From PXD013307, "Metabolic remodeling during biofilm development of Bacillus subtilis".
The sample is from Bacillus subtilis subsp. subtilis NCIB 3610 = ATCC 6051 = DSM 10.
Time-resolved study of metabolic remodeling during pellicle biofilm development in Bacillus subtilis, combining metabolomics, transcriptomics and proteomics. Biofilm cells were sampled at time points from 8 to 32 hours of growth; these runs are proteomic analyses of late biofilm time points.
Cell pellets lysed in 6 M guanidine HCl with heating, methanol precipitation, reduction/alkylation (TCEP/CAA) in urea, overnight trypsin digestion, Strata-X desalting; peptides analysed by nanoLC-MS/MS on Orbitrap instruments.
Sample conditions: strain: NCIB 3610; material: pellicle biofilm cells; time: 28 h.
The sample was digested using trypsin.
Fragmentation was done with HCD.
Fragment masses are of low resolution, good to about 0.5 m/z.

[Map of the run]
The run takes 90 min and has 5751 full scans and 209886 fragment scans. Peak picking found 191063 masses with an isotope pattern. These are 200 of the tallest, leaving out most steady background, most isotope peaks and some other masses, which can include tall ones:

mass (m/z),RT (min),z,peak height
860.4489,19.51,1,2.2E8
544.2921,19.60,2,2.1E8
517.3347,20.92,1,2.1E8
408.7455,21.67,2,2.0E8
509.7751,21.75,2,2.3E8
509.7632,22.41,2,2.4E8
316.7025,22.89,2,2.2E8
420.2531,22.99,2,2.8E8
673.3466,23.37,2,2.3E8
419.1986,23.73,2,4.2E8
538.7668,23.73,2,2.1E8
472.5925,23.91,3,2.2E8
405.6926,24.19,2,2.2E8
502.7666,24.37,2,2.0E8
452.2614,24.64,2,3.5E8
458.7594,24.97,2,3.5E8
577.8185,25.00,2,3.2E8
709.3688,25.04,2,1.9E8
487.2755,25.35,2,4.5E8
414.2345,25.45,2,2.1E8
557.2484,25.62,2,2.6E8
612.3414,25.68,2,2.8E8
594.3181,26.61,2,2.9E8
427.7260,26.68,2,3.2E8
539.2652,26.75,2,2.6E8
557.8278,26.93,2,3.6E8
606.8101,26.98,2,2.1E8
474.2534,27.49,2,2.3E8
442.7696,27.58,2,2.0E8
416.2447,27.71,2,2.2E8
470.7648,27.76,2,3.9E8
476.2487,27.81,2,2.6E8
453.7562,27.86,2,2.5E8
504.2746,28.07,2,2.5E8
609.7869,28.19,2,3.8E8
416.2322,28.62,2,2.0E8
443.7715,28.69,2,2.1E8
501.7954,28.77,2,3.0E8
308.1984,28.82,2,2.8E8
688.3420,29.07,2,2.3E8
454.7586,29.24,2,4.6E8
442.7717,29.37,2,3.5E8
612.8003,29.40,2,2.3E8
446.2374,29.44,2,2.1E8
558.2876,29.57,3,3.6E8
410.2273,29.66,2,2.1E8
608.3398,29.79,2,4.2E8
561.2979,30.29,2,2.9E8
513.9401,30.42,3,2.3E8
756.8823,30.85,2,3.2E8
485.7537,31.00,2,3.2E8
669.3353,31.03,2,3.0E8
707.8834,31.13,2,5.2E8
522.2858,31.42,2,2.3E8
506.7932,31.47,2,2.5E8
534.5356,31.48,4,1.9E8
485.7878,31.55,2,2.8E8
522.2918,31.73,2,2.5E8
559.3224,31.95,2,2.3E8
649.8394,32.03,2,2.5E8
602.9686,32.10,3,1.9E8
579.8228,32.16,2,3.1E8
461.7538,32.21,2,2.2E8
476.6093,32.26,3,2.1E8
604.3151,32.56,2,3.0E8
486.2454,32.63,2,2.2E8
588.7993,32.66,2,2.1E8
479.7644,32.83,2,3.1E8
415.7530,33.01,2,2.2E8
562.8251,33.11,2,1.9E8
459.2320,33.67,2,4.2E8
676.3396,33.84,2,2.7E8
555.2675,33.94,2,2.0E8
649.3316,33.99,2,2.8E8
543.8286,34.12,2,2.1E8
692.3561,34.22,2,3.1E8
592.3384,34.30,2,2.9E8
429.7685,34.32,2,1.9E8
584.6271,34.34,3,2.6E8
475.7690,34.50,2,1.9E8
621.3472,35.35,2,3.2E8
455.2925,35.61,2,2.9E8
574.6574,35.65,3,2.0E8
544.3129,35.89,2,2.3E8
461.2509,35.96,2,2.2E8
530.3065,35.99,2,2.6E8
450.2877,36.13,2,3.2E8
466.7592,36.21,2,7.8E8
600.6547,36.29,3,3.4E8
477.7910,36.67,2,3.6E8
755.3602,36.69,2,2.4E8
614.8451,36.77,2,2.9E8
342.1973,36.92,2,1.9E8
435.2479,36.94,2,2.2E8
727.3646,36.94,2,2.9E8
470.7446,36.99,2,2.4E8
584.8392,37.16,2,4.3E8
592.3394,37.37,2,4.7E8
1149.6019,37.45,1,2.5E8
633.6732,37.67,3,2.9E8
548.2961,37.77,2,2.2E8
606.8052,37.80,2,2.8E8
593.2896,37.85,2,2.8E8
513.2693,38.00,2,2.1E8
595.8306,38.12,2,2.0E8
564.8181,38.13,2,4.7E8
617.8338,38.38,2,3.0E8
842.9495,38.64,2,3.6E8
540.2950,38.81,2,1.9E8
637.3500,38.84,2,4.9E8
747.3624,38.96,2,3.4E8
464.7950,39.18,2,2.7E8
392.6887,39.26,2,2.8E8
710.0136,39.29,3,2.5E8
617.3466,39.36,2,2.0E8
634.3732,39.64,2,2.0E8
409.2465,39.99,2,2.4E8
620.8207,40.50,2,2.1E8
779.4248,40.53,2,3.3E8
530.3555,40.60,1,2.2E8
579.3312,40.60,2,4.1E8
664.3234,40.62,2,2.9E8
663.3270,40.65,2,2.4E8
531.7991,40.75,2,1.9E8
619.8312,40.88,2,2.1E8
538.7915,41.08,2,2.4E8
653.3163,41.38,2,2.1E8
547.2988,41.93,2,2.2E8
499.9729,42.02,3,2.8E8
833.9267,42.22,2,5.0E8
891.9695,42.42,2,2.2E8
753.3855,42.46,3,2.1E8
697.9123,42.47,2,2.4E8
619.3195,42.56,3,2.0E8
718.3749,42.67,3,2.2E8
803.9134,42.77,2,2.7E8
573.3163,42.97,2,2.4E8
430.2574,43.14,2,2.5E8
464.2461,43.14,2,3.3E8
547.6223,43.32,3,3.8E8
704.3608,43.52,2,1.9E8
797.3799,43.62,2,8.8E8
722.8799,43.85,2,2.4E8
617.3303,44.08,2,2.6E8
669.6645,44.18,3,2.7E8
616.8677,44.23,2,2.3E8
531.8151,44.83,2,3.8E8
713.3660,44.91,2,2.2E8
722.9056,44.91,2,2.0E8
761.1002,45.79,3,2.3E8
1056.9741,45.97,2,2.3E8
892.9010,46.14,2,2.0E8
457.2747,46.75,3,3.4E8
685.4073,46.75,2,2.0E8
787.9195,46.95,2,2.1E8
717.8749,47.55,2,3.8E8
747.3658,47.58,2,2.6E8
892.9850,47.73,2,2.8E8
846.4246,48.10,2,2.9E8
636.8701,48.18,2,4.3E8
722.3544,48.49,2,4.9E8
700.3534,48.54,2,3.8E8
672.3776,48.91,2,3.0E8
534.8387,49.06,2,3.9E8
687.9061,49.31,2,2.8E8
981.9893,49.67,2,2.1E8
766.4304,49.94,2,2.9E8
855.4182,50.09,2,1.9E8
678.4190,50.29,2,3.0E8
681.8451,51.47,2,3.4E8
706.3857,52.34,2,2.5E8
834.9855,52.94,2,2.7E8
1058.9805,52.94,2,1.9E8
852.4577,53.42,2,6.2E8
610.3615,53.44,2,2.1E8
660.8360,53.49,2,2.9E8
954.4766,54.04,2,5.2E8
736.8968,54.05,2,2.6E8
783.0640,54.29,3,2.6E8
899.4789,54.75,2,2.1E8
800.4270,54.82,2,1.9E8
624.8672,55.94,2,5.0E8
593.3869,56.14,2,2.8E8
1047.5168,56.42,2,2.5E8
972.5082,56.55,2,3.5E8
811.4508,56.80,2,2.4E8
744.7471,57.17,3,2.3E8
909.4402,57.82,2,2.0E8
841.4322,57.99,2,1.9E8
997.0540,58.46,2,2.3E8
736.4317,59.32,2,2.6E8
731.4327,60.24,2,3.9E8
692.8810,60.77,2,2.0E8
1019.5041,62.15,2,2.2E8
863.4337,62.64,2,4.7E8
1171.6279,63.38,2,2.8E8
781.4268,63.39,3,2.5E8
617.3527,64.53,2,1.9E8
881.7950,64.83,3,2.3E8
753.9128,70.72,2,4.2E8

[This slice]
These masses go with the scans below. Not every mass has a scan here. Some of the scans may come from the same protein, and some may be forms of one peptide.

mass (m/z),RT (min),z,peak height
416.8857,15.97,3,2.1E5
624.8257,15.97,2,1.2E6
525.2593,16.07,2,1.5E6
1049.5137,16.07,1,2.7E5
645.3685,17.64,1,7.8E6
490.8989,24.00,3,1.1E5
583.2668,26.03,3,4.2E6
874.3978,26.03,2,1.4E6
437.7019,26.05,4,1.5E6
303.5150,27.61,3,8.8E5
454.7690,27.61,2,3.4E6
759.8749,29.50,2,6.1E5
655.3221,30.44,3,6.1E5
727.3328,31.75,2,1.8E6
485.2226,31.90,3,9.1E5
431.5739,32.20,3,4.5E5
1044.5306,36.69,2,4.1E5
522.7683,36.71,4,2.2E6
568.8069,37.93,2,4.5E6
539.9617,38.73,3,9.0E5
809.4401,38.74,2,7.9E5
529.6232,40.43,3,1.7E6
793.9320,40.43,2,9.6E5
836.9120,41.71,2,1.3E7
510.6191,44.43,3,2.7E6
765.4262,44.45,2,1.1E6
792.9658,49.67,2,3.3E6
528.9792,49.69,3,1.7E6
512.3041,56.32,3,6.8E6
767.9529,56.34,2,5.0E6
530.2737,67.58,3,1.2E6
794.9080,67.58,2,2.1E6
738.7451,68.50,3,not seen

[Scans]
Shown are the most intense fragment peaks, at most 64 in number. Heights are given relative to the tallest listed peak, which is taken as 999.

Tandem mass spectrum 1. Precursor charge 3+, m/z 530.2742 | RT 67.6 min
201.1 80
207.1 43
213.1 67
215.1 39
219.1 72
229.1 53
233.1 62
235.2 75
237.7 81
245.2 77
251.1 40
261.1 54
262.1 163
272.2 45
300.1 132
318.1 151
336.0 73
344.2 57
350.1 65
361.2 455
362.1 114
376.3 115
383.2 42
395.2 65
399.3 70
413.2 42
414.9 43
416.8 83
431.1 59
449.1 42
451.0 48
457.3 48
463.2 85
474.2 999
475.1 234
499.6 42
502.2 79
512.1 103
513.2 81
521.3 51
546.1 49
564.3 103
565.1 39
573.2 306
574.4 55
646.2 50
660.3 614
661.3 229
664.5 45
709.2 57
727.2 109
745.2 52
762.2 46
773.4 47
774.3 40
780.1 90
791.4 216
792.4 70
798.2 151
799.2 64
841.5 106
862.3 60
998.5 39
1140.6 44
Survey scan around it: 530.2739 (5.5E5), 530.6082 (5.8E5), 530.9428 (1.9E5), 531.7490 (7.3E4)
Possible identities: {"TSFLDYAMSVIVSR": "very high, 99%"}
Peak annotations: y4++ at 237.7 | y2 at 262.1 | b3-H2O at 318.1 | b3 at 336.0 | y3 at 361.2 | y3 M+1 at 362.1 | b4 at 449.1 | y4 at 474.2 | y4 M+1 at 475.1 | b9-H2O++ at 499.6 | b5 at 564.3 | b5 M+1 at 565.1 | y5 at 573.2 | y5 M+1 at 574.4 | y6 at 660.3 | y6 M+1 at 661.3 | b6 at 727.2 | y7-H2O at 773.4 | y7 at 791.4 | y7 M+1 at 792.4 | b7 at 798.2 | b7 M+1 at 799.2 | y10 at 1140.6

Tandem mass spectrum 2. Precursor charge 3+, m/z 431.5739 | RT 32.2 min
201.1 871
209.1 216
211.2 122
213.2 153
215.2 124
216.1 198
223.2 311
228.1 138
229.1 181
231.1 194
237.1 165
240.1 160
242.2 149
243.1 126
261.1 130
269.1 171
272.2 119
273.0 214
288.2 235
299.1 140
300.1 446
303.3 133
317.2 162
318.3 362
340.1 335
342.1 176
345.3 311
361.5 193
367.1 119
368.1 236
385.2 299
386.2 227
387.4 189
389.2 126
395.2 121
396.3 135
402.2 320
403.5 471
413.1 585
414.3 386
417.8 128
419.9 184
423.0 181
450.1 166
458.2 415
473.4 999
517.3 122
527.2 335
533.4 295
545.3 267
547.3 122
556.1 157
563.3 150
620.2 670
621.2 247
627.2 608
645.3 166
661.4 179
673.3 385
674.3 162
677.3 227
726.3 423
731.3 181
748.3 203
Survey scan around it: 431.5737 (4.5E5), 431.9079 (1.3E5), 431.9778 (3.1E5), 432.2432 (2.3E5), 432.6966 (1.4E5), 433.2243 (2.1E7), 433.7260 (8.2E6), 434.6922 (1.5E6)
Possible identities: {"RTSLSQFANIR": "very high, 99%"}
Peak annotations: b2-H2O at 240.1 | y2 at 288.2 | a3 at 317.2 | b3 at 345.3 | y3 at 402.2 | b4 at 458.2 | y4 at 473.4 | b5 at 545.3 | y5 at 620.2 | y5 M+1 at 621.2 | b6 at 673.3 | b6 M+1 at 674.3 | y6 at 748.3

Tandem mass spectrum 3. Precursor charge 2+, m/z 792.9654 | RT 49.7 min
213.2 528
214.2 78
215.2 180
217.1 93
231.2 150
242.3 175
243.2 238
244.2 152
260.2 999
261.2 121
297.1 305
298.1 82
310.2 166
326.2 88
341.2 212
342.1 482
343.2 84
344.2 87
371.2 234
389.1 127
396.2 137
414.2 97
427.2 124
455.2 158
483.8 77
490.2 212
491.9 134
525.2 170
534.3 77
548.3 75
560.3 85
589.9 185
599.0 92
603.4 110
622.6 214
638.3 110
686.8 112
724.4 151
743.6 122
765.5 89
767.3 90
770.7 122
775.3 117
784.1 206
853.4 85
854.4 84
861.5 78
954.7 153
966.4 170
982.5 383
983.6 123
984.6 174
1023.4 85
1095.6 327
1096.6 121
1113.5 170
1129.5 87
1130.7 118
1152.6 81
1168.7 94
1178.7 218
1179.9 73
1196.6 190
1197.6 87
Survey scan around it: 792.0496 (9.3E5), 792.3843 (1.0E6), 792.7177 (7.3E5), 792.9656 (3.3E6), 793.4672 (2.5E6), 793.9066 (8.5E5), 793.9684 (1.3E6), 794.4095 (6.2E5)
Possible identities: {"VLEIIREELTEIK": "very high, 99%"}
Peak annotations: b2 at 213.2 | y2 at 260.2 | b3 at 342.1 | y3-H2O at 371.2 | y3 at 389.1 | a4 at 427.2 | b4 at 455.2 | y4 at 490.2 | b9++ at 548.3 | y5 at 603.4 | y10++ at 622.6 | y11++ at 686.8 | b6 at 724.4 | y12++ at 743.6 | prec-H2O++ at 784.1 | b7 at 853.4 | y7 at 861.5 | b8 at 982.5 | b8 M+1 at 983.6 | b9 at 1095.6 | b9 M+1 at 1096.6 | y9-NH3 at 1113.5 | y9 at 1130.7 | a10 at 1168.7 | b10 at 1196.6 | b10 M+1 at 1197.6

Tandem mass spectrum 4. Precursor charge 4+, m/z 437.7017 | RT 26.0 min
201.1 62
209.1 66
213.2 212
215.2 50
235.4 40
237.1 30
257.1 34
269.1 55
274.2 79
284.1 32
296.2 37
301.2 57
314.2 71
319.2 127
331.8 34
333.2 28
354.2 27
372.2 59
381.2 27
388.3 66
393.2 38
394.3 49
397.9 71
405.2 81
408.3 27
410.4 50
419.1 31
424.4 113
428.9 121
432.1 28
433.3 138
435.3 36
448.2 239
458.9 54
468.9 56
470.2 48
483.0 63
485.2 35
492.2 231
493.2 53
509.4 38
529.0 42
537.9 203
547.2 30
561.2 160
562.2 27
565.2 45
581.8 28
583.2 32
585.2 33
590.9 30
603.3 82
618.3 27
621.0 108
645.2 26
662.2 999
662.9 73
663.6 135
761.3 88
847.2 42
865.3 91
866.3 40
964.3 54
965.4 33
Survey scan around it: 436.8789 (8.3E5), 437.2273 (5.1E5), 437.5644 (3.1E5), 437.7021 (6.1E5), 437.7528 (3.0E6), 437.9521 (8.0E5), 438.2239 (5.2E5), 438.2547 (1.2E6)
Possible identities: {"YHPHGDSAVYESMVR": "very high, 99%"}
Peak annotations: y2-NH3 at 257.1 | y2 at 274.2 | b2 at 301.2 | y3 at 405.2 | y4 at 492.2 | y4 M+1 at 493.2 | y5-H2O at 603.3 | b8-H2O at 847.2 | b8 at 865.3 | b9 at 964.3 | b9 M+1 at 965.4

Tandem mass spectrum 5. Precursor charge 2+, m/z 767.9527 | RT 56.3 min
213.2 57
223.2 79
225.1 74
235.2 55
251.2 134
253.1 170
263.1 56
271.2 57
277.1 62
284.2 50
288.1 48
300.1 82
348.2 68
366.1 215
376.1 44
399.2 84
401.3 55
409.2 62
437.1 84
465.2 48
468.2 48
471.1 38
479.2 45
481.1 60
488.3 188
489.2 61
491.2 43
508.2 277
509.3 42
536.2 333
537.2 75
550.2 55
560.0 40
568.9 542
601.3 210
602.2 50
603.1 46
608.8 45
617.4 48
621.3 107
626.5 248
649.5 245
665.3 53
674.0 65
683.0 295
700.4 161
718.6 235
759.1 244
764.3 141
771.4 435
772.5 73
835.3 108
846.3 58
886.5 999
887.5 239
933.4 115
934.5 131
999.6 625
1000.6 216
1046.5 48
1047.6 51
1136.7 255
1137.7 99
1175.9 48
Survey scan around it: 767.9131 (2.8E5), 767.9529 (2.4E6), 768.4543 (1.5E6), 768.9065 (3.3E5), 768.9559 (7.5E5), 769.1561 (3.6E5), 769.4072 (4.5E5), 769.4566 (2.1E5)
Possible identities: {"VALDHLDAVISLIR": "very high, 99%"}
Peak annotations: y2-NH3 at 271.2 | b3 at 284.2 | y2 at 288.1 | b4 at 399.2 | y3 at 401.3 | y4 at 488.3 | y4 M+1 at 489.2 | a5 at 508.2 | b5 at 536.2 | b5 M+1 at 537.2 | y10++ at 568.9 | y5 at 601.3 | y5 M+1 at 602.2 | a6 at 621.3 | y11++ at 626.5 | b6 at 649.5 | y12++ at 683.0 | y6 at 700.4 | y13++ at 718.6 | prec-H2O++ at 759.1 | b7 at 764.3 | y7 at 771.4 | y7 M+1 at 772.5 | b8 at 835.3 | y8 at 886.5 | y8 M+1 at 887.5 | b9 at 934.5 | y9 at 999.6 | y9 M+1 at 1000.6 | b10 at 1047.6 | y10 at 1136.7 | y10 M+1 at 1137.7

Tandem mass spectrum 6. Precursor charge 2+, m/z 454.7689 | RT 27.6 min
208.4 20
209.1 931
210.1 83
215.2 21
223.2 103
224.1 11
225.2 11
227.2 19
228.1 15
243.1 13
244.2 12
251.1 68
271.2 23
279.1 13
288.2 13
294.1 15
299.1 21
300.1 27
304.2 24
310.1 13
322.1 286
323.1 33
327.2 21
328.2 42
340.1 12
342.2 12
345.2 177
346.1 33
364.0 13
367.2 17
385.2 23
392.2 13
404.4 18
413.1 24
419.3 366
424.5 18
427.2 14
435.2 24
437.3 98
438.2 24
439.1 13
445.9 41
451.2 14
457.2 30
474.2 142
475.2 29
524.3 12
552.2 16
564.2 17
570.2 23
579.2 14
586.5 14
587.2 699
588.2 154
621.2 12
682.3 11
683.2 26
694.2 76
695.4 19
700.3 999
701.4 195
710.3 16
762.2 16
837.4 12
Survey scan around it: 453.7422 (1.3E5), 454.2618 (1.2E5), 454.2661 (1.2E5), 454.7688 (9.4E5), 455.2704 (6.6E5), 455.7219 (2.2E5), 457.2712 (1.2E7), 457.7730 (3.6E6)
Possible identities: {"AHILEGLR": "very high, 99%"}
Peak annotations: b2 at 209.1 | y2-NH3 at 271.2 | b3-H2O at 304.2 | b3 at 322.1 | y3-H2O at 327.2 | y3 at 345.2 | y7++ at 419.3 | b4 at 435.2 | y4-NH3 at 457.2 | y4 at 474.2 | y4 M+1 at 475.2 | y5-NH3 at 570.2 | y5 at 587.2 | y5 M+1 at 588.2 | y6 at 700.3 | y6 M+1 at 701.4

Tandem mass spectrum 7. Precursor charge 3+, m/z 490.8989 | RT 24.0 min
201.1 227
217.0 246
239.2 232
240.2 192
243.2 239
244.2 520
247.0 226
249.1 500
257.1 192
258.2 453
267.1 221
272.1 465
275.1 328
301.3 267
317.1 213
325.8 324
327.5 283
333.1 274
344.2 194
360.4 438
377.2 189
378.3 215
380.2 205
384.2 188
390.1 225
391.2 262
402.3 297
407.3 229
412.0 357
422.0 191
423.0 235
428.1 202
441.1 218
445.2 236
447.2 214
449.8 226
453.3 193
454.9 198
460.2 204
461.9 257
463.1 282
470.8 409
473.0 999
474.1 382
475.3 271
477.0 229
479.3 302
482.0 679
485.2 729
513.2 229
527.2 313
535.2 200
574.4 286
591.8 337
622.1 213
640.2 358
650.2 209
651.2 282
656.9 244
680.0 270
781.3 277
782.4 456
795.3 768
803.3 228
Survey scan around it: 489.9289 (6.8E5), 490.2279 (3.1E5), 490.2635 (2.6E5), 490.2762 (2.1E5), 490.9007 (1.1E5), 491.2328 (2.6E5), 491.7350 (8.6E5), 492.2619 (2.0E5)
Possible identities: {"QC[Carbamidomethyl]LEHYLDHQK": "very high, 99%"}
Peak annotations: y2 at 275.1 | y6++ or b3 at 402.3 | y3 at 412.0 | y7++ at 470.8 | b7++ at 473.0 | prec-H2O+++ at 485.2 | b4-H2O at 513.2 | y4 at 527.2 | y8++ at 535.2 | y9++ at 591.8 | y5 at 640.2 | y6 at 803.3

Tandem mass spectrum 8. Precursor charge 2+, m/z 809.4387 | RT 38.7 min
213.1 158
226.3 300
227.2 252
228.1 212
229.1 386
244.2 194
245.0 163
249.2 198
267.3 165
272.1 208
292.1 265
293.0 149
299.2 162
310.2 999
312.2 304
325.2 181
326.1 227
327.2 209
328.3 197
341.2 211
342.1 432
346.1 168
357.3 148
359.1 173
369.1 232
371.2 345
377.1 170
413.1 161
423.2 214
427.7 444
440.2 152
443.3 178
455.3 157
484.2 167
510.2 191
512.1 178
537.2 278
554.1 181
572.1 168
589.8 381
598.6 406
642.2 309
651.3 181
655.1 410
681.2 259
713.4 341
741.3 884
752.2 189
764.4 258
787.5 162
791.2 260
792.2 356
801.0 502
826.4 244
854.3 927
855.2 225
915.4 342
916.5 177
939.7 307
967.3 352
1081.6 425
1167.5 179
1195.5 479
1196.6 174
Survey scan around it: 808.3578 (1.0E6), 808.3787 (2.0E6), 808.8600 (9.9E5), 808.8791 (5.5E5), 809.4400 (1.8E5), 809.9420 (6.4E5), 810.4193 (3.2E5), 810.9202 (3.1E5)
Possible identities: {"RDANANVILNNLYK": "very high, 99%"}
Peak annotations: a2 at 244.2 | b2 at 272.1 | y2-H2O at 292.1 | y2 at 310.2 | b3-H2O at 325.2 | b3-NH3 at 326.1 | b7++ at 371.2 | y3 at 423.2 | b8++ at 427.7 | b4-NH3 at 440.2 | b5-H2O at 510.2 | y4 at 537.2 | b6 at 642.2 | y5 at 651.3 | b12++ at 655.1 | b7 at 741.3 | y6 at 764.4 | b8 at 854.3 | b8 M+1 at 855.2 | b9 at 967.3 | b10 at 1081.6 | b11 at 1195.5 | b11 M+1 at 1196.6

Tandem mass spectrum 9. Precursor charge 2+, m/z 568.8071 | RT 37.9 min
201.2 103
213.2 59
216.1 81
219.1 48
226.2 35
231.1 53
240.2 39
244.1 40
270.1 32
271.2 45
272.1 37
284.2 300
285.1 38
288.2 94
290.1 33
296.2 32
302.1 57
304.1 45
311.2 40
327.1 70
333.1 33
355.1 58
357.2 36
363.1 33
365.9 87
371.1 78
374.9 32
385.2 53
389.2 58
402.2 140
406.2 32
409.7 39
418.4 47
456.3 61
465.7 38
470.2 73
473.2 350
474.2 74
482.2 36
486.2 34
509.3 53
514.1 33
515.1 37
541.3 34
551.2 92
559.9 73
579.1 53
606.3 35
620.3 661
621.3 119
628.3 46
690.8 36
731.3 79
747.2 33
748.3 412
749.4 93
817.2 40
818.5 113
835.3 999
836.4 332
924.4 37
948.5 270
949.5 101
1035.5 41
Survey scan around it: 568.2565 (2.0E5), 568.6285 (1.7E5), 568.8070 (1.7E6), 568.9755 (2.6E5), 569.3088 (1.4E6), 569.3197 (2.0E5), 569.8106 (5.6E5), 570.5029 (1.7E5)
Compared with scan 2, the neutral mass is about 156.10 Da lighter. Shared peaks include scan 2's y2, y3, y4, y5 and y6. Shifted by that mass: that scan's b4 to 302.1 (b3 here), b5 to 389.2 (b4 here).
Possible identities: {"TSLSQFANIR": "very high, 99%"}
Peak annotations: y2-NH3 at 271.2 | b3-H2O at 284.2 | y2 at 288.2 | b3 at 302.1 | b4-H2O at 371.1 | y3-NH3 at 385.2 | b4 at 389.2 | y3 at 402.2 | y4 at 473.2 | y4 M+1 at 474.2 | y5 at 620.3 | y5 M+1 at 621.3 | y6-NH3 at 731.3 | y6 at 748.3 | y6 M+1 at 749.4 | y7 at 835.3 | y7 M+1 at 836.4 | y8 at 948.5 | y8 M+1 at 949.5 | y9 at 1035.5

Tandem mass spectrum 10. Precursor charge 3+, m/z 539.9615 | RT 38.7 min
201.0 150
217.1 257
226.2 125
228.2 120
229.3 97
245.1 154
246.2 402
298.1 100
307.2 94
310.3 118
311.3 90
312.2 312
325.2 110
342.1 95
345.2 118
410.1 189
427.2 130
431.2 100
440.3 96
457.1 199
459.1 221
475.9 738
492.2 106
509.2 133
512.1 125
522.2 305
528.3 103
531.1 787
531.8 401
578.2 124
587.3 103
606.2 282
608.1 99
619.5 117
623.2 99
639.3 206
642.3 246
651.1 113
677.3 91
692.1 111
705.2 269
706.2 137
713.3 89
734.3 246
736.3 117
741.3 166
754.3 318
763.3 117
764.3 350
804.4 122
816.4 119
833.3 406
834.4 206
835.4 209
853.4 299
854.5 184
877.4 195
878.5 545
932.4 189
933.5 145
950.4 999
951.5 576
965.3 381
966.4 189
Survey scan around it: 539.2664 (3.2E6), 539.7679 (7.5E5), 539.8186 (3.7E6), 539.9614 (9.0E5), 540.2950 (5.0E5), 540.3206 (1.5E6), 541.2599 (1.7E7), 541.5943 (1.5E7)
The same neutral mass as scan 8, at another charge and at about the same time. Shared peaks include scan 8's b6, b7, y2 and y6.
Possible identities: {"RDANANVILNNLYK": "very high, 98%"}
Peak annotations: y2 at 310.3 | b3-H2O at 325.2 | b4 at 457.1 | b5 at 528.3 | b6 at 642.3 | b13++ at 736.3 | b7 at 741.3 | y6 at 764.3 | y7 at 877.4

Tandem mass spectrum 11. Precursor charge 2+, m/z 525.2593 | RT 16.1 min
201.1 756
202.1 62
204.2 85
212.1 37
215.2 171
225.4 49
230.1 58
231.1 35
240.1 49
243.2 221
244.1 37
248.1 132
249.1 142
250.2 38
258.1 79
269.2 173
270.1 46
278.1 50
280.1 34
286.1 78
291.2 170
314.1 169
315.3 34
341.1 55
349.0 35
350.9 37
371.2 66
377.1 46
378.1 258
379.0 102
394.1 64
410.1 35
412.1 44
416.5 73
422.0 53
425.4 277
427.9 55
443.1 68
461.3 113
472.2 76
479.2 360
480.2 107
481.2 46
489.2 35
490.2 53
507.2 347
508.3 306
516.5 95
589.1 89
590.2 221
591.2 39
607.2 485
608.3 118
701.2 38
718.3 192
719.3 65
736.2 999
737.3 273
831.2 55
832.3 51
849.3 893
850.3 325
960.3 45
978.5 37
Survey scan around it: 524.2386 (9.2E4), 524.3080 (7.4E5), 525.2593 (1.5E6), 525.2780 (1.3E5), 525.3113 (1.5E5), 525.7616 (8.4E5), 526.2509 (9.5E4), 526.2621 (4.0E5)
Possible identities: {"AEIEQTSSGK": "very high, 99%"}
Peak annotations: b2 at 201.1 | y2 at 204.2 | y5++ at 240.1 | a3 at 286.1 | y3 at 291.2 | b3 at 314.1 | y4 at 378.1 | y8++ at 425.4 | b4 at 443.1 | y5 at 479.2 | y5 M+1 at 480.2 | prec-H2O++ at 516.5 | y6-NH3 at 590.2 | y6-NH3 M+1 at 591.2 | y6 at 607.2 | y6 M+1 at 608.3 | y7-H2O at 718.3 | y7 at 736.2 | y7 M+1 at 737.3 | y8 at 849.3 | y8 M+1 at 850.3 | y9-H2O at 960.3 | y9 at 978.5

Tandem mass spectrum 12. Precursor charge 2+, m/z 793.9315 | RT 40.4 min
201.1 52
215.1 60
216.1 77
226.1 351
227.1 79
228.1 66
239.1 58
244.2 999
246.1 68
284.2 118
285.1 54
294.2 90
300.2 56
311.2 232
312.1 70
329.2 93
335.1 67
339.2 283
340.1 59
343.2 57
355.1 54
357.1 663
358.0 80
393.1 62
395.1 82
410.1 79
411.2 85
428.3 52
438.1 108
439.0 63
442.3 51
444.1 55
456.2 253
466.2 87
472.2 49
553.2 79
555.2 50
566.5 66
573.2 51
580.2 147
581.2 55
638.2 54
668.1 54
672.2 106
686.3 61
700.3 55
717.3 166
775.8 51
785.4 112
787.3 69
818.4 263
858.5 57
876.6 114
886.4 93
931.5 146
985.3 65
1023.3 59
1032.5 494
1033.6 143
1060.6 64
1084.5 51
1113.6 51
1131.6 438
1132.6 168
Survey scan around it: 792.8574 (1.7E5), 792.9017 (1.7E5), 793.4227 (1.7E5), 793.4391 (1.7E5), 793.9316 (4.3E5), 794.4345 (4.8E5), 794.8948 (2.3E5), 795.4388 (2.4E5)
Possible identities: {"ENIVVTLTHNGYVK": "very high, 99%"}
Peak annotations: a2 at 216.1 | b2-H2O at 226.1 | b2 at 244.2 | y2 at 246.1 | a3 at 329.2 | b3-H2O at 339.2 | b3 at 357.1 | b3 M+1 at 358.0 | a4 at 428.3 | b4-H2O at 438.1 | b4 at 456.2 | y4 at 466.2 | b5 at 555.2 | y5 at 580.2 | y5 M+1 at 581.2 | b6-H2O at 638.2 | y12++ at 672.2 | y6-NH3 at 700.3 | y6 at 717.3 | y7 at 818.4 | y8 at 931.5 | y9 at 1032.5 | y9 M+1 at 1033.6 | y10-H2O at 1113.6 | y10 at 1131.6 | y10 M+1 at 1132.6

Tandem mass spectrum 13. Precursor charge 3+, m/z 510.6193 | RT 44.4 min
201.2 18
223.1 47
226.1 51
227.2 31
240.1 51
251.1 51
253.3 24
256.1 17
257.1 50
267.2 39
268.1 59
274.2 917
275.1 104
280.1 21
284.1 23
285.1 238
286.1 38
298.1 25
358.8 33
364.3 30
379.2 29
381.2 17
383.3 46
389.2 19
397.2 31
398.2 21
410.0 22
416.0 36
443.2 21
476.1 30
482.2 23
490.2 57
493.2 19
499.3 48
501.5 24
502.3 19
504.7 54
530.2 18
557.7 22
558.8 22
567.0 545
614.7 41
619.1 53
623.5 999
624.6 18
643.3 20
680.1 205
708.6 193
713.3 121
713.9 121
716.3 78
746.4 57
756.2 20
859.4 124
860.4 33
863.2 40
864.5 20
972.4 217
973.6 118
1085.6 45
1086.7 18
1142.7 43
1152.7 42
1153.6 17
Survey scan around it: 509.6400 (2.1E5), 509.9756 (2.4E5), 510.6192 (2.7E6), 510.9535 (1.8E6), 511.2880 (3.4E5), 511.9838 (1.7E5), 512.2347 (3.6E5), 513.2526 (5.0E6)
Possible identities: {"NGLLIRFPETDVR": "very high, 99%"}
Peak annotations: b3-H2O at 267.2 | b3-NH3 at 268.1 | y2 at 274.2 | b3 at 285.1 | y6++ at 358.8 | y3 at 389.2 | y4 at 490.2 | y9++ at 567.0 | y5 at 619.1 | y10++ at 623.5 | y11++ at 680.1 | y12++ at 708.6 | y6 at 716.3

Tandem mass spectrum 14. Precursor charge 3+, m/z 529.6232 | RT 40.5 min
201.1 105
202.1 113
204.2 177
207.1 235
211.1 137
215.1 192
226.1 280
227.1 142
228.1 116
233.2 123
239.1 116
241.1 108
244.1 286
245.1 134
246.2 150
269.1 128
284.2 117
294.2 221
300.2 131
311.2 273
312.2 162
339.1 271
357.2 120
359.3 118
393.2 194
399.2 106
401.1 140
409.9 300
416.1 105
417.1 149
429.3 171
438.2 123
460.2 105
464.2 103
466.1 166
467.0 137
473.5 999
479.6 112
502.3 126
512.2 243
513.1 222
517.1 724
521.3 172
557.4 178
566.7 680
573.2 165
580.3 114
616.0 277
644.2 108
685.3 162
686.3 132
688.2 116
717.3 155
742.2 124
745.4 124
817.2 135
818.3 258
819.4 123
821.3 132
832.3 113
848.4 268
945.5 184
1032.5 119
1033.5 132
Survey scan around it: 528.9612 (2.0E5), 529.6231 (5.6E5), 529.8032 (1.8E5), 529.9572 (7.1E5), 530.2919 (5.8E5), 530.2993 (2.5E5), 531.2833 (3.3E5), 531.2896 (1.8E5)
Same neutral mass as scan 12, at another charge and at about the same time. Recurring here: that scan's b2, b3, y2, y5, y6, y7 and y9.
Possible identities: {"ENIVVTLTHNGYVK": "very high, 99%"}
Peak annotations: b2 at 244.1 | y2 at 246.2 | b3 at 357.2 | y6++ at 359.3 | y7++ at 409.9 | b4-H2O at 438.2 | y4 or y8++ at 466.1 | y9++ at 517.1 | y10++ at 566.7 | y5 at 580.3 | y11++ at 616.0 | y6 at 717.3 | y7 at 818.3 | y7 M+1 at 819.4 | y9 at 1032.5

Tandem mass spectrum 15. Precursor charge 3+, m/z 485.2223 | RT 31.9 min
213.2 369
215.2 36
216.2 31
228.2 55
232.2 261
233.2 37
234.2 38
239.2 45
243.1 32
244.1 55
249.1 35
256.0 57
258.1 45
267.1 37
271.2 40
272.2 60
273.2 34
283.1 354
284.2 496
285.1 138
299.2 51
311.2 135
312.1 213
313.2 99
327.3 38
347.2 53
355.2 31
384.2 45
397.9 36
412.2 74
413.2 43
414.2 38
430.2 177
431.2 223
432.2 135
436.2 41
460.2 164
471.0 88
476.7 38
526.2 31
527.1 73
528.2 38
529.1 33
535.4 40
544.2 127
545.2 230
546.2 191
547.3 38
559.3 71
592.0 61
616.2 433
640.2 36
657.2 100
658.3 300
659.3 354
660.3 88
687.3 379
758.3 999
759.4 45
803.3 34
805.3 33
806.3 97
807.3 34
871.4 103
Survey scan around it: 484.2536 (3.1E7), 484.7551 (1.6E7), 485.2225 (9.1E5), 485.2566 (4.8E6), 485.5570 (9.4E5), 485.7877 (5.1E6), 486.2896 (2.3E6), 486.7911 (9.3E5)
Against scan 7, the neutral mass is about 17.03 Da lighter. Recurring here: scan 7's y3, y6, y7++, y8++ and y9++.
Possible identities: {"[Gln->pyro-Glu]-QC[Carbamidomethyl]LEHYLDHQK": "high, 90%"}
Peak annotations: a2 at 244.1 | b2 at 272.2 | y3 at 412.2 | y7++ at 471.0 | y8++ at 535.4 | y9++ at 592.0 | y6 at 803.3

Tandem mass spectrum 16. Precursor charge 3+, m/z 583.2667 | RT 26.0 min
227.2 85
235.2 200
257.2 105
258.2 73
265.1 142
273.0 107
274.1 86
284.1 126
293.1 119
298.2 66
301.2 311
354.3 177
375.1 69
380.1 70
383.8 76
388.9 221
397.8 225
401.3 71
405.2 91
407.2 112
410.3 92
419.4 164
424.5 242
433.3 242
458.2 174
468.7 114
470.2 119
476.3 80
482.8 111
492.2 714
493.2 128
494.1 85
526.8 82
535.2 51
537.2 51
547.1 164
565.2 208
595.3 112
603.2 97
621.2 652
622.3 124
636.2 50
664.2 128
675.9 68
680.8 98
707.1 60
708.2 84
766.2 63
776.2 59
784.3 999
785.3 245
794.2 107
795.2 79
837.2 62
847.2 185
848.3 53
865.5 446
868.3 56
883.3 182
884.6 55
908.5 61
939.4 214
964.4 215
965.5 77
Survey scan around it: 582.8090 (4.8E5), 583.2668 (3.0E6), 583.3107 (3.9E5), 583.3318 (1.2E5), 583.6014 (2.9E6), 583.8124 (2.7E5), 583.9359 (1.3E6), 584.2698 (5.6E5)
The same neutral mass as scan 4, in a different charge state and at about the same time. Recurring here: scan 4's b2, b9, y3 and y4.
Possible identities: {"YHPHGDSAVYESMVR": "very high, 99%"}
Peak annotations: y2-NH3 at 257.2 | a2 at 273.0 | b2 at 301.2 | b6++ at 354.3 | b3-H2O at 380.1 | b7++ at 397.8 | y3 at 405.2 | b8++ or y7-H2O++ at 433.3 | b9++ at 482.8 | y4 at 492.2 | y4 M+1 at 493.2 | b4 at 535.2 | y5-H2O at 603.2 | y5 at 621.2 | y5 M+1 at 622.3 | y12++ at 675.9 | b6 at 707.1 | b7-H2O at 776.2 | y6 at 784.3 | y6 M+1 at 785.3 | b7 at 794.2 | b8-H2O at 847.2 | b8-H2O M+1 at 848.3 | y7 at 883.3 | b9 at 964.4 | b9 M+1 at 965.5

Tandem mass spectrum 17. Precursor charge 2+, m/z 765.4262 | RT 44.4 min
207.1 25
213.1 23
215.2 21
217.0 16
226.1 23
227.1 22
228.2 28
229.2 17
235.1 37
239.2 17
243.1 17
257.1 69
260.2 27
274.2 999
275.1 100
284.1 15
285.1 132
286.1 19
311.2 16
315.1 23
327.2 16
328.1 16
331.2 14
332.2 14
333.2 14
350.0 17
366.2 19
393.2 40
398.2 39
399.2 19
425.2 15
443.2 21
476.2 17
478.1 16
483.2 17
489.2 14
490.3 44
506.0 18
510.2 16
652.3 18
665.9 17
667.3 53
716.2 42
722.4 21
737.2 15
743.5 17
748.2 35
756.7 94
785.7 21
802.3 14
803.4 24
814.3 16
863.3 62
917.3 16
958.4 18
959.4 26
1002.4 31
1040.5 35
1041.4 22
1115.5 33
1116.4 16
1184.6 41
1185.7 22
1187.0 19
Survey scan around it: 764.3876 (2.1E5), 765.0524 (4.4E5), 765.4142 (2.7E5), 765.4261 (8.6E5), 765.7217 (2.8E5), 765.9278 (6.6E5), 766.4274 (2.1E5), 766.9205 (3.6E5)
The same neutral mass as scan 13, in a different charge state and at about the same time. The peaks in common include that scan's b3, y2, y4 and y6.
Possible identities: {"NGLLIRFPETDVR": "very high, 99%"}
Peak annotations: y2 at 274.2 | b3 at 285.1 | b4 at 398.2 | y4 at 490.3 | b6 at 667.3 | y6 at 716.2 | y7 at 863.3 | y8-NH3 at 1002.4 | b9 at 1040.5 | b9 M+1 at 1041.4 | y9-NH3 at 1115.5 | y9-NH3 M+1 at 1116.4

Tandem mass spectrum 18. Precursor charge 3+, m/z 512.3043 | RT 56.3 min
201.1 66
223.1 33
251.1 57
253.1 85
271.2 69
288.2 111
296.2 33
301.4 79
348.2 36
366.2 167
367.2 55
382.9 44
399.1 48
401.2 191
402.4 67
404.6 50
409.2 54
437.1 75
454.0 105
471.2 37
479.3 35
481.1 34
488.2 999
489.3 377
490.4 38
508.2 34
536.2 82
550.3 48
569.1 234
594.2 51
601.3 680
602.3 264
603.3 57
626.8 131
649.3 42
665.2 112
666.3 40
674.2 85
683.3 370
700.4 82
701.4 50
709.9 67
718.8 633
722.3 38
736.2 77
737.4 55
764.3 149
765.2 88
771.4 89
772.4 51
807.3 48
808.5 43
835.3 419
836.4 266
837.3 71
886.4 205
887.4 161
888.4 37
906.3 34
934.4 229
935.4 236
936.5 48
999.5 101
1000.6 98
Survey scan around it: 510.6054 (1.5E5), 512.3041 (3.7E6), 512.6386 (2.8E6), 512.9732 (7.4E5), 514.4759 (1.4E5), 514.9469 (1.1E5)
The same neutral mass as scan 5, in a different charge state and at about the same time. Shared peaks include that scan's y6, y7, y8, y9, y10++, y11++, y12++ and y13++.
Possible identities: {"VALDHLDAVISLIR": "very high, 99%"}
Peak annotations: y3++ at 201.1 | y2 at 288.2 | b4 at 399.1 | y3 at 401.2 | y3 M+1 at 402.4 | y4-NH3 at 471.2 | y4 at 488.2 | y4 M+1 at 489.3 | a5 at 508.2 | b5 at 536.2 | y10++ at 569.1 | y5 at 601.3 | y5 M+1 at 602.3 | y11++ at 626.8 | b6 at 649.3 | y12++ at 683.3 | y6 at 700.4 | y13++ at 718.8 | b7 at 764.3 | b7 M+1 at 765.2 | y7 at 771.4 | y7 M+1 at 772.4 | b8 at 835.3 | b8 M+1 at 836.4 | y8 at 886.4 | b9 at 934.4 | y9 at 999.5

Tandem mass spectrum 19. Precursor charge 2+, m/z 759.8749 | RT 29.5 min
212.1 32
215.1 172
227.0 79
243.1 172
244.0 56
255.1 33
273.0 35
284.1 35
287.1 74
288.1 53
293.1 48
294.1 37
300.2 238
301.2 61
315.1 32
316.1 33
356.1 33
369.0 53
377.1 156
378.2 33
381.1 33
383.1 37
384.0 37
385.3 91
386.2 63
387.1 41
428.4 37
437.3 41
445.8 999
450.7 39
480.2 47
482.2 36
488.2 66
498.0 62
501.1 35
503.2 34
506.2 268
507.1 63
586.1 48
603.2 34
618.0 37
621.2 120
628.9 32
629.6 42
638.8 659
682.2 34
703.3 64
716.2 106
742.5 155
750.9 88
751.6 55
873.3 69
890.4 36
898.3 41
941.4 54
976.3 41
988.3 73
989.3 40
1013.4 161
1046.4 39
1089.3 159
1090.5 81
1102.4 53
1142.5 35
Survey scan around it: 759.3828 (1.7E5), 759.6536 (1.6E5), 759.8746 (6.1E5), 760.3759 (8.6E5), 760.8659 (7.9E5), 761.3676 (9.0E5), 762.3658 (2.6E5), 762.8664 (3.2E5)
Possible identities: {"IEGITDLRDESDR": "very high, 99%"}
Peak annotations: a2 at 215.1 | b2 at 243.1 | y2-NH3 at 273.0 | b3 at 300.2 | y3 at 377.1 | y3 M+1 at 378.2 | a4 at 385.3 | y7++ at 445.8 | y4-H2O at 488.2 | y4 at 506.2 | y4 M+1 at 507.1 | y5-H2O at 603.2 | y5 at 621.2 | y11++ at 638.8 | b7 at 742.5 | prec-H2O++ at 750.9 | y7-NH3 at 873.3 | y7 at 890.4 | y8-NH3 at 988.3 | y8-NH3 M+1 at 989.3 | b9 at 1013.4 | y9-NH3 at 1089.3 | y9-NH3 M+1 at 1090.5 | b10 at 1142.5

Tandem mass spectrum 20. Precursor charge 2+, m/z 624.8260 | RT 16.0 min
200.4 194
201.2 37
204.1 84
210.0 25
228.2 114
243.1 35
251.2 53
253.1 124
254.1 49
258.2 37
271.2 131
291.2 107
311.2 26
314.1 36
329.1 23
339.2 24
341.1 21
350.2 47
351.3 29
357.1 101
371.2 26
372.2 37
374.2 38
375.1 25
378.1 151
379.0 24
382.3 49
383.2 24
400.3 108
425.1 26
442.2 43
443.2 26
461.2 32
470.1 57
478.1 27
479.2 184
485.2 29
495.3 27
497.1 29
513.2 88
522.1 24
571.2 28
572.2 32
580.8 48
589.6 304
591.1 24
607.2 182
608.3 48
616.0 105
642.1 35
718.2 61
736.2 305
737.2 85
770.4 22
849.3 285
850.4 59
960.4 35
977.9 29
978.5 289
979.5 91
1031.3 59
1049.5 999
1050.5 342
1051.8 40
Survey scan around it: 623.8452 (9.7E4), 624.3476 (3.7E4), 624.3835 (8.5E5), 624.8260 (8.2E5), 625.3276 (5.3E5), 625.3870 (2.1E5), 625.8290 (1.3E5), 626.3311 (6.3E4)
Relative to scan 11, this peptide measures about 199.13 Da heavier. The peaks in common include scan 11's y2, y3, y4, y5, y6, y7, y8 and y9. Shifted by that mass: scan 11's b2 to 400.3 (b4 here), b3 to 513.2 (b5 here).
Possible identities: {"AKAEIEQTSSGK": "very high, 99%"}
Peak annotations: b2 at 200.4 | y2 at 204.1 | a3 at 243.1 | b3-H2O at 253.1 | b3 at 271.2 | y3 at 291.2 | a4 at 372.2 | y4 at 378.1 | y4 M+1 at 379.0 | b4-H2O at 382.3 | b4 at 400.3 | y5-H2O at 461.2 | y5 at 479.2 | b5-H2O at 495.3 | b5 at 513.2 | y11++ at 589.6 | y6 at 607.2 | y6 M+1 at 608.3 | prec-H2O++ at 616.0 | y7 at 736.2 | y7 M+1 at 737.2 | b7 at 770.4 | y8 at 849.3 | y8 M+1 at 850.4 | y9-H2O at 960.4 | y9 at 978.5 | y9 M+1 at 979.5 | y10 at 1049.5 | y10 M+1 at 1050.5

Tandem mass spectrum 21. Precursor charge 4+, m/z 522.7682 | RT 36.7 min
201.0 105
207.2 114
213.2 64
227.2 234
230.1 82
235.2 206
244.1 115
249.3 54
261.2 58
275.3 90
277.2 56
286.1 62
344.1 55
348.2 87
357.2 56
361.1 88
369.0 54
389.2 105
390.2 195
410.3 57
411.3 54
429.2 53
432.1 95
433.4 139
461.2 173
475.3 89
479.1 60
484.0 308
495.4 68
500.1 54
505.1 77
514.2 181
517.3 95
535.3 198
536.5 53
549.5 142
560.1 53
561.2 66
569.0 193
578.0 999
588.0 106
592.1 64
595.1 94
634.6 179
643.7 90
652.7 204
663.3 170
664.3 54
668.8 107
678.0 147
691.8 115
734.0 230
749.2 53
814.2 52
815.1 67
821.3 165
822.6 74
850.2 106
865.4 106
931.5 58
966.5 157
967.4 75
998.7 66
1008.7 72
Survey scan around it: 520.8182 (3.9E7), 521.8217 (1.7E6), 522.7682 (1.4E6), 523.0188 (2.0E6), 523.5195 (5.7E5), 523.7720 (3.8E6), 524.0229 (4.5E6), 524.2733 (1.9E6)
Possible identities: {"ILYAMNDLGMTSDKPYKK": "very high, 99%"}
Peak annotations: b2 at 227.2 | y2 at 275.3 | b3 at 390.2 | y7++ or a4 at 433.4 | b4 at 461.2 | y8++ at 484.0 | y4-H2O at 517.3 | y4 at 535.3 | y4 M+1 at 536.5 | y9++ at 549.5 | y10++ at 578.0 | b5 at 592.1 | y11++ at 634.6 | y5 at 663.3 | y5 M+1 at 664.3 | y12++ at 691.8 | b7 at 821.3 | y15++ at 850.2 | y7 at 865.4 | y16++ at 931.5 | y8 at 966.5 | y8 M+1 at 967.4

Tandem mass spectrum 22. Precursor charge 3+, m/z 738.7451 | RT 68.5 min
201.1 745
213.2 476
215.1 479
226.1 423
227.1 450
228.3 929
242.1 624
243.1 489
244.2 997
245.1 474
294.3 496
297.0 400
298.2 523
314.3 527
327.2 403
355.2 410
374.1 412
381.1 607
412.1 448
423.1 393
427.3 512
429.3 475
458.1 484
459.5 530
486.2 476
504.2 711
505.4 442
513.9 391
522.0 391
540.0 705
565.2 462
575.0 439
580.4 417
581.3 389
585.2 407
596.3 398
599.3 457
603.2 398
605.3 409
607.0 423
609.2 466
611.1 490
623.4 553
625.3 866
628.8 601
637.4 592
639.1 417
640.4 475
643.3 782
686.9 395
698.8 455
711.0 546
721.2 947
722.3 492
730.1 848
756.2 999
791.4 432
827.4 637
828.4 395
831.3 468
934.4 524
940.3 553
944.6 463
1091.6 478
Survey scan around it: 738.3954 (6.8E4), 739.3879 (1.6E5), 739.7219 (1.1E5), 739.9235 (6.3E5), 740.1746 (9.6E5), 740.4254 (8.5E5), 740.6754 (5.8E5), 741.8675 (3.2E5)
Possible identities: {"QTALQTSFGINLLALVDGQPK": "high, 90%"}
Peak annotations: y2 at 244.2 | y4 at 429.3 | y6 or b6 at 643.3 | b14++ at 730.1 | y7 at 756.2 | y8 at 827.4 | y8 M+1 at 828.4 | b9 at 934.4 | y9 at 940.3

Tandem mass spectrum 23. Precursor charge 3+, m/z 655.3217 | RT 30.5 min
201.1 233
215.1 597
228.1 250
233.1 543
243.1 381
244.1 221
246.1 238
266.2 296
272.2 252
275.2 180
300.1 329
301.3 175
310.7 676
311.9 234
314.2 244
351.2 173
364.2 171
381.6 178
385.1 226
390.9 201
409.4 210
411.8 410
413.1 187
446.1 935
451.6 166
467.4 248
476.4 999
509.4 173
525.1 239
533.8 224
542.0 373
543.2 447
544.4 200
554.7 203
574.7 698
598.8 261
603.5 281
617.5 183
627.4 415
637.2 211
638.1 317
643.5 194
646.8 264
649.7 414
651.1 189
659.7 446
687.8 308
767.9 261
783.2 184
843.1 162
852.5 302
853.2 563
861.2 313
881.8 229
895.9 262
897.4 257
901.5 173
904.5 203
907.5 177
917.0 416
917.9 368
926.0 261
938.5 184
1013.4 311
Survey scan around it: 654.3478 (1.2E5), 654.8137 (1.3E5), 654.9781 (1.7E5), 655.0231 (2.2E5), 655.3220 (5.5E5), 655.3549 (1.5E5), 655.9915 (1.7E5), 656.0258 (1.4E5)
Relative to scan 19, the neutral mass is about 445.21 Da heavier. Recurring here: that scan's b2, b3 and b9. Moved by the same mass, divided by the ion's charge: that scan's y11++ to 861.2 (y15++ here).
Possible identities: {"IEGITDLRDESDRTGMR": "very high, 99%"}
Peak annotations: a2 at 215.1 | b2 at 243.1 | a3 at 272.2 | b3 at 300.1 | y5++ at 310.7 | y7++ at 411.8 | b4 at 413.1 | y11+++ at 446.1 | y8++ at 476.4 | y9++ at 533.8 | y15+++ at 574.7 | prec-H2O+++ at 649.7 | y15++ at 861.2 | y16++ at 926.0 | b9 at 1013.4

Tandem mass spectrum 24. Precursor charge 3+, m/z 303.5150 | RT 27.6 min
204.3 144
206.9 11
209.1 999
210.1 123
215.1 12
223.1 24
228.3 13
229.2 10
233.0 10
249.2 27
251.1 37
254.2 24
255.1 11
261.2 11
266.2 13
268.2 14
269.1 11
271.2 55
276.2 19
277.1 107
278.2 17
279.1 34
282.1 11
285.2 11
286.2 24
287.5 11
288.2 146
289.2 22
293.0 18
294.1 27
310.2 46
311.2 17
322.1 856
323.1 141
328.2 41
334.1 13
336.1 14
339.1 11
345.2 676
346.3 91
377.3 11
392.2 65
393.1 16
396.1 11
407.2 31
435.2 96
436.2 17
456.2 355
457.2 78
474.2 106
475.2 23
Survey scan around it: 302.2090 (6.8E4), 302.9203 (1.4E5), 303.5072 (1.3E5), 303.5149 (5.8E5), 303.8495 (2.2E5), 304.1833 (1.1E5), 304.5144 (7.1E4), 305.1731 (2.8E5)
The same neutral mass as scan 6, at another charge and at about the same time. Recurring here: scan 6's b2, b3, b4, y3 and y4.
Possible identities: {"AHILEGLR": "very high, 99%"}
Peak annotations: b2 at 209.1 | y2-NH3 at 271.2 | y2 at 288.2 | b3 at 322.1 | y3-NH3 at 328.2 | y3 at 345.2 | b4 at 435.2 | b4 M+1 at 436.2 | y4 at 474.2 | y4 M+1 at 475.2

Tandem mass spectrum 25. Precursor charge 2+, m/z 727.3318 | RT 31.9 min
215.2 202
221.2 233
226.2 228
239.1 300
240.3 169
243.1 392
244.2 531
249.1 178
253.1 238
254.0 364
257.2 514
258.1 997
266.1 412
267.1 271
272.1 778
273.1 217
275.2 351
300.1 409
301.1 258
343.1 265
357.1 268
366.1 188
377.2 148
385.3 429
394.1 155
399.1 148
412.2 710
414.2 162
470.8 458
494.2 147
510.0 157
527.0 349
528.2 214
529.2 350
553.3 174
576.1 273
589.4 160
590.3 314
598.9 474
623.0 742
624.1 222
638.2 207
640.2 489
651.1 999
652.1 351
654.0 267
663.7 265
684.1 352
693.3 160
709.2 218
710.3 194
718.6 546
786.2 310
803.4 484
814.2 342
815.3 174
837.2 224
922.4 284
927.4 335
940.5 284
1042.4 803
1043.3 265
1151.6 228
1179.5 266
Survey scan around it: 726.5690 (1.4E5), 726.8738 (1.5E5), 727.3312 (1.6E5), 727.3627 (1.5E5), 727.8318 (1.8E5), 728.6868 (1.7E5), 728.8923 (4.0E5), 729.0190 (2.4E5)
The same neutral mass as scan 15, at another charge and at about the same time. Recurring here: scan 15's b2, y3, y6 and y7++.
Possible identities: {"[Gln->pyro-Glu]-QC[Carbamidomethyl]LEHYLDHQK": "very high, 99%"}
Peak annotations: a2 at 244.2 | b2-H2O at 254.0 | y2-H2O at 257.2 | b2 at 272.1 | y2 at 275.2 | a3 at 357.1 | b3 at 385.3 | y3-H2O at 394.1 | y3 at 412.2 | y7++ at 470.8 | y4 at 527.0 | b9++ at 590.3 | y5 at 640.2 | b5 at 651.1 | b5 M+1 at 652.1 | prec-H2O++ at 718.6 | y6 at 803.4 | b6 at 814.2 | b6 M+1 at 815.3 | y7-H2O at 922.4 | b7 at 927.4 | y7 at 940.5 | b8 at 1042.4 | b8 M+1 at 1043.3 | b9 at 1179.5

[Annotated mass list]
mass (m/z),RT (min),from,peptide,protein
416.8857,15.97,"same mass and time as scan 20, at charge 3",AKAEIEQTSSGK,gyrA
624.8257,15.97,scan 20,AKAEIEQTSSGK,gyrA
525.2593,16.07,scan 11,AEIEQTSSGK,gyrA
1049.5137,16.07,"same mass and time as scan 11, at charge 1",AEIEQTSSGK,gyrA
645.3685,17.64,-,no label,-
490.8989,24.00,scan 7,QC[Carbamidomethyl]LEHYLDHQK,gyrA
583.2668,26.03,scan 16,YHPHGDSAVYESMVR,gyrA
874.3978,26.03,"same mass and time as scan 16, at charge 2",YHPHGDSAVYESMVR,gyrA
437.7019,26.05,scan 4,YHPHGDSAVYESMVR,gyrA
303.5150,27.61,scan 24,AHILEGLR,gyrA
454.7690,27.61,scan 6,AHILEGLR,gyrA
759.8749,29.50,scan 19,IEGITDLRDESDR,gyrA
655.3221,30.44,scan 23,IEGITDLRDESDRTGMR,gyrA
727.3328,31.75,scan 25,[Gln->pyro-Glu]-QC[Carbamidomethyl]LEHYLDHQK,gyrA
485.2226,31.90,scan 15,[Gln->pyro-Glu]-QC[Carbamidomethyl]LEHYLDHQK,gyrA
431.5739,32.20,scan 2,RTSLSQFANIR,gyrA
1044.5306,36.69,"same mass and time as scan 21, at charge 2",ILYAMNDLGMTSDKPYKK,gyrA
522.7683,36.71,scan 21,ILYAMNDLGMTSDKPYKK,gyrA
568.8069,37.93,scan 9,TSLSQFANIR,gyrA
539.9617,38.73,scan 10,RDANANVILNNLYK,gyrA
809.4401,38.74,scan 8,RDANANVILNNLYK,gyrA
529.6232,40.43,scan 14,ENIVVTLTHNGYVK,gyrA
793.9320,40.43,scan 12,ENIVVTLTHNGYVK,gyrA
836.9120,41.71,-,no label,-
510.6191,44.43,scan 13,NGLLIRFPETDVR,gyrA
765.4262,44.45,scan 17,NGLLIRFPETDVR,gyrA
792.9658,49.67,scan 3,VLEIIREELTEIK,gyrA
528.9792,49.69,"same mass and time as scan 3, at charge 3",VLEIIREELTEIK,gyrA
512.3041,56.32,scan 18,VALDHLDAVISLIR,gyrA
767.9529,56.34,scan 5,VALDHLDAVISLIR,gyrA
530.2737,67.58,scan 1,TSFLDYAMSVIVSR,gyrA
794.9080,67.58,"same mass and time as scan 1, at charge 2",TSFLDYAMSVIVSR,gyrA
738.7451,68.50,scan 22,QTALQTSFGINLLALVDGQPK,gyrA

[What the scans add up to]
- Scans 1, 2, 3, 4, 5, 6, 7, 8, 9, 10, 11, 12, 13, 14, 15, 16, 17, 18, 19, 20, 21, 22, 23, 24 and 25: 17 peptides of DNA gyrase subunit A (gyrA, P05653). These scans cover residues 20-33, 49-66, 78-92, 245-256, 286-302, 309-343, 349-359, 377-398, 464-476, 504-517, 624-634 and 667-679 of its 821 residues.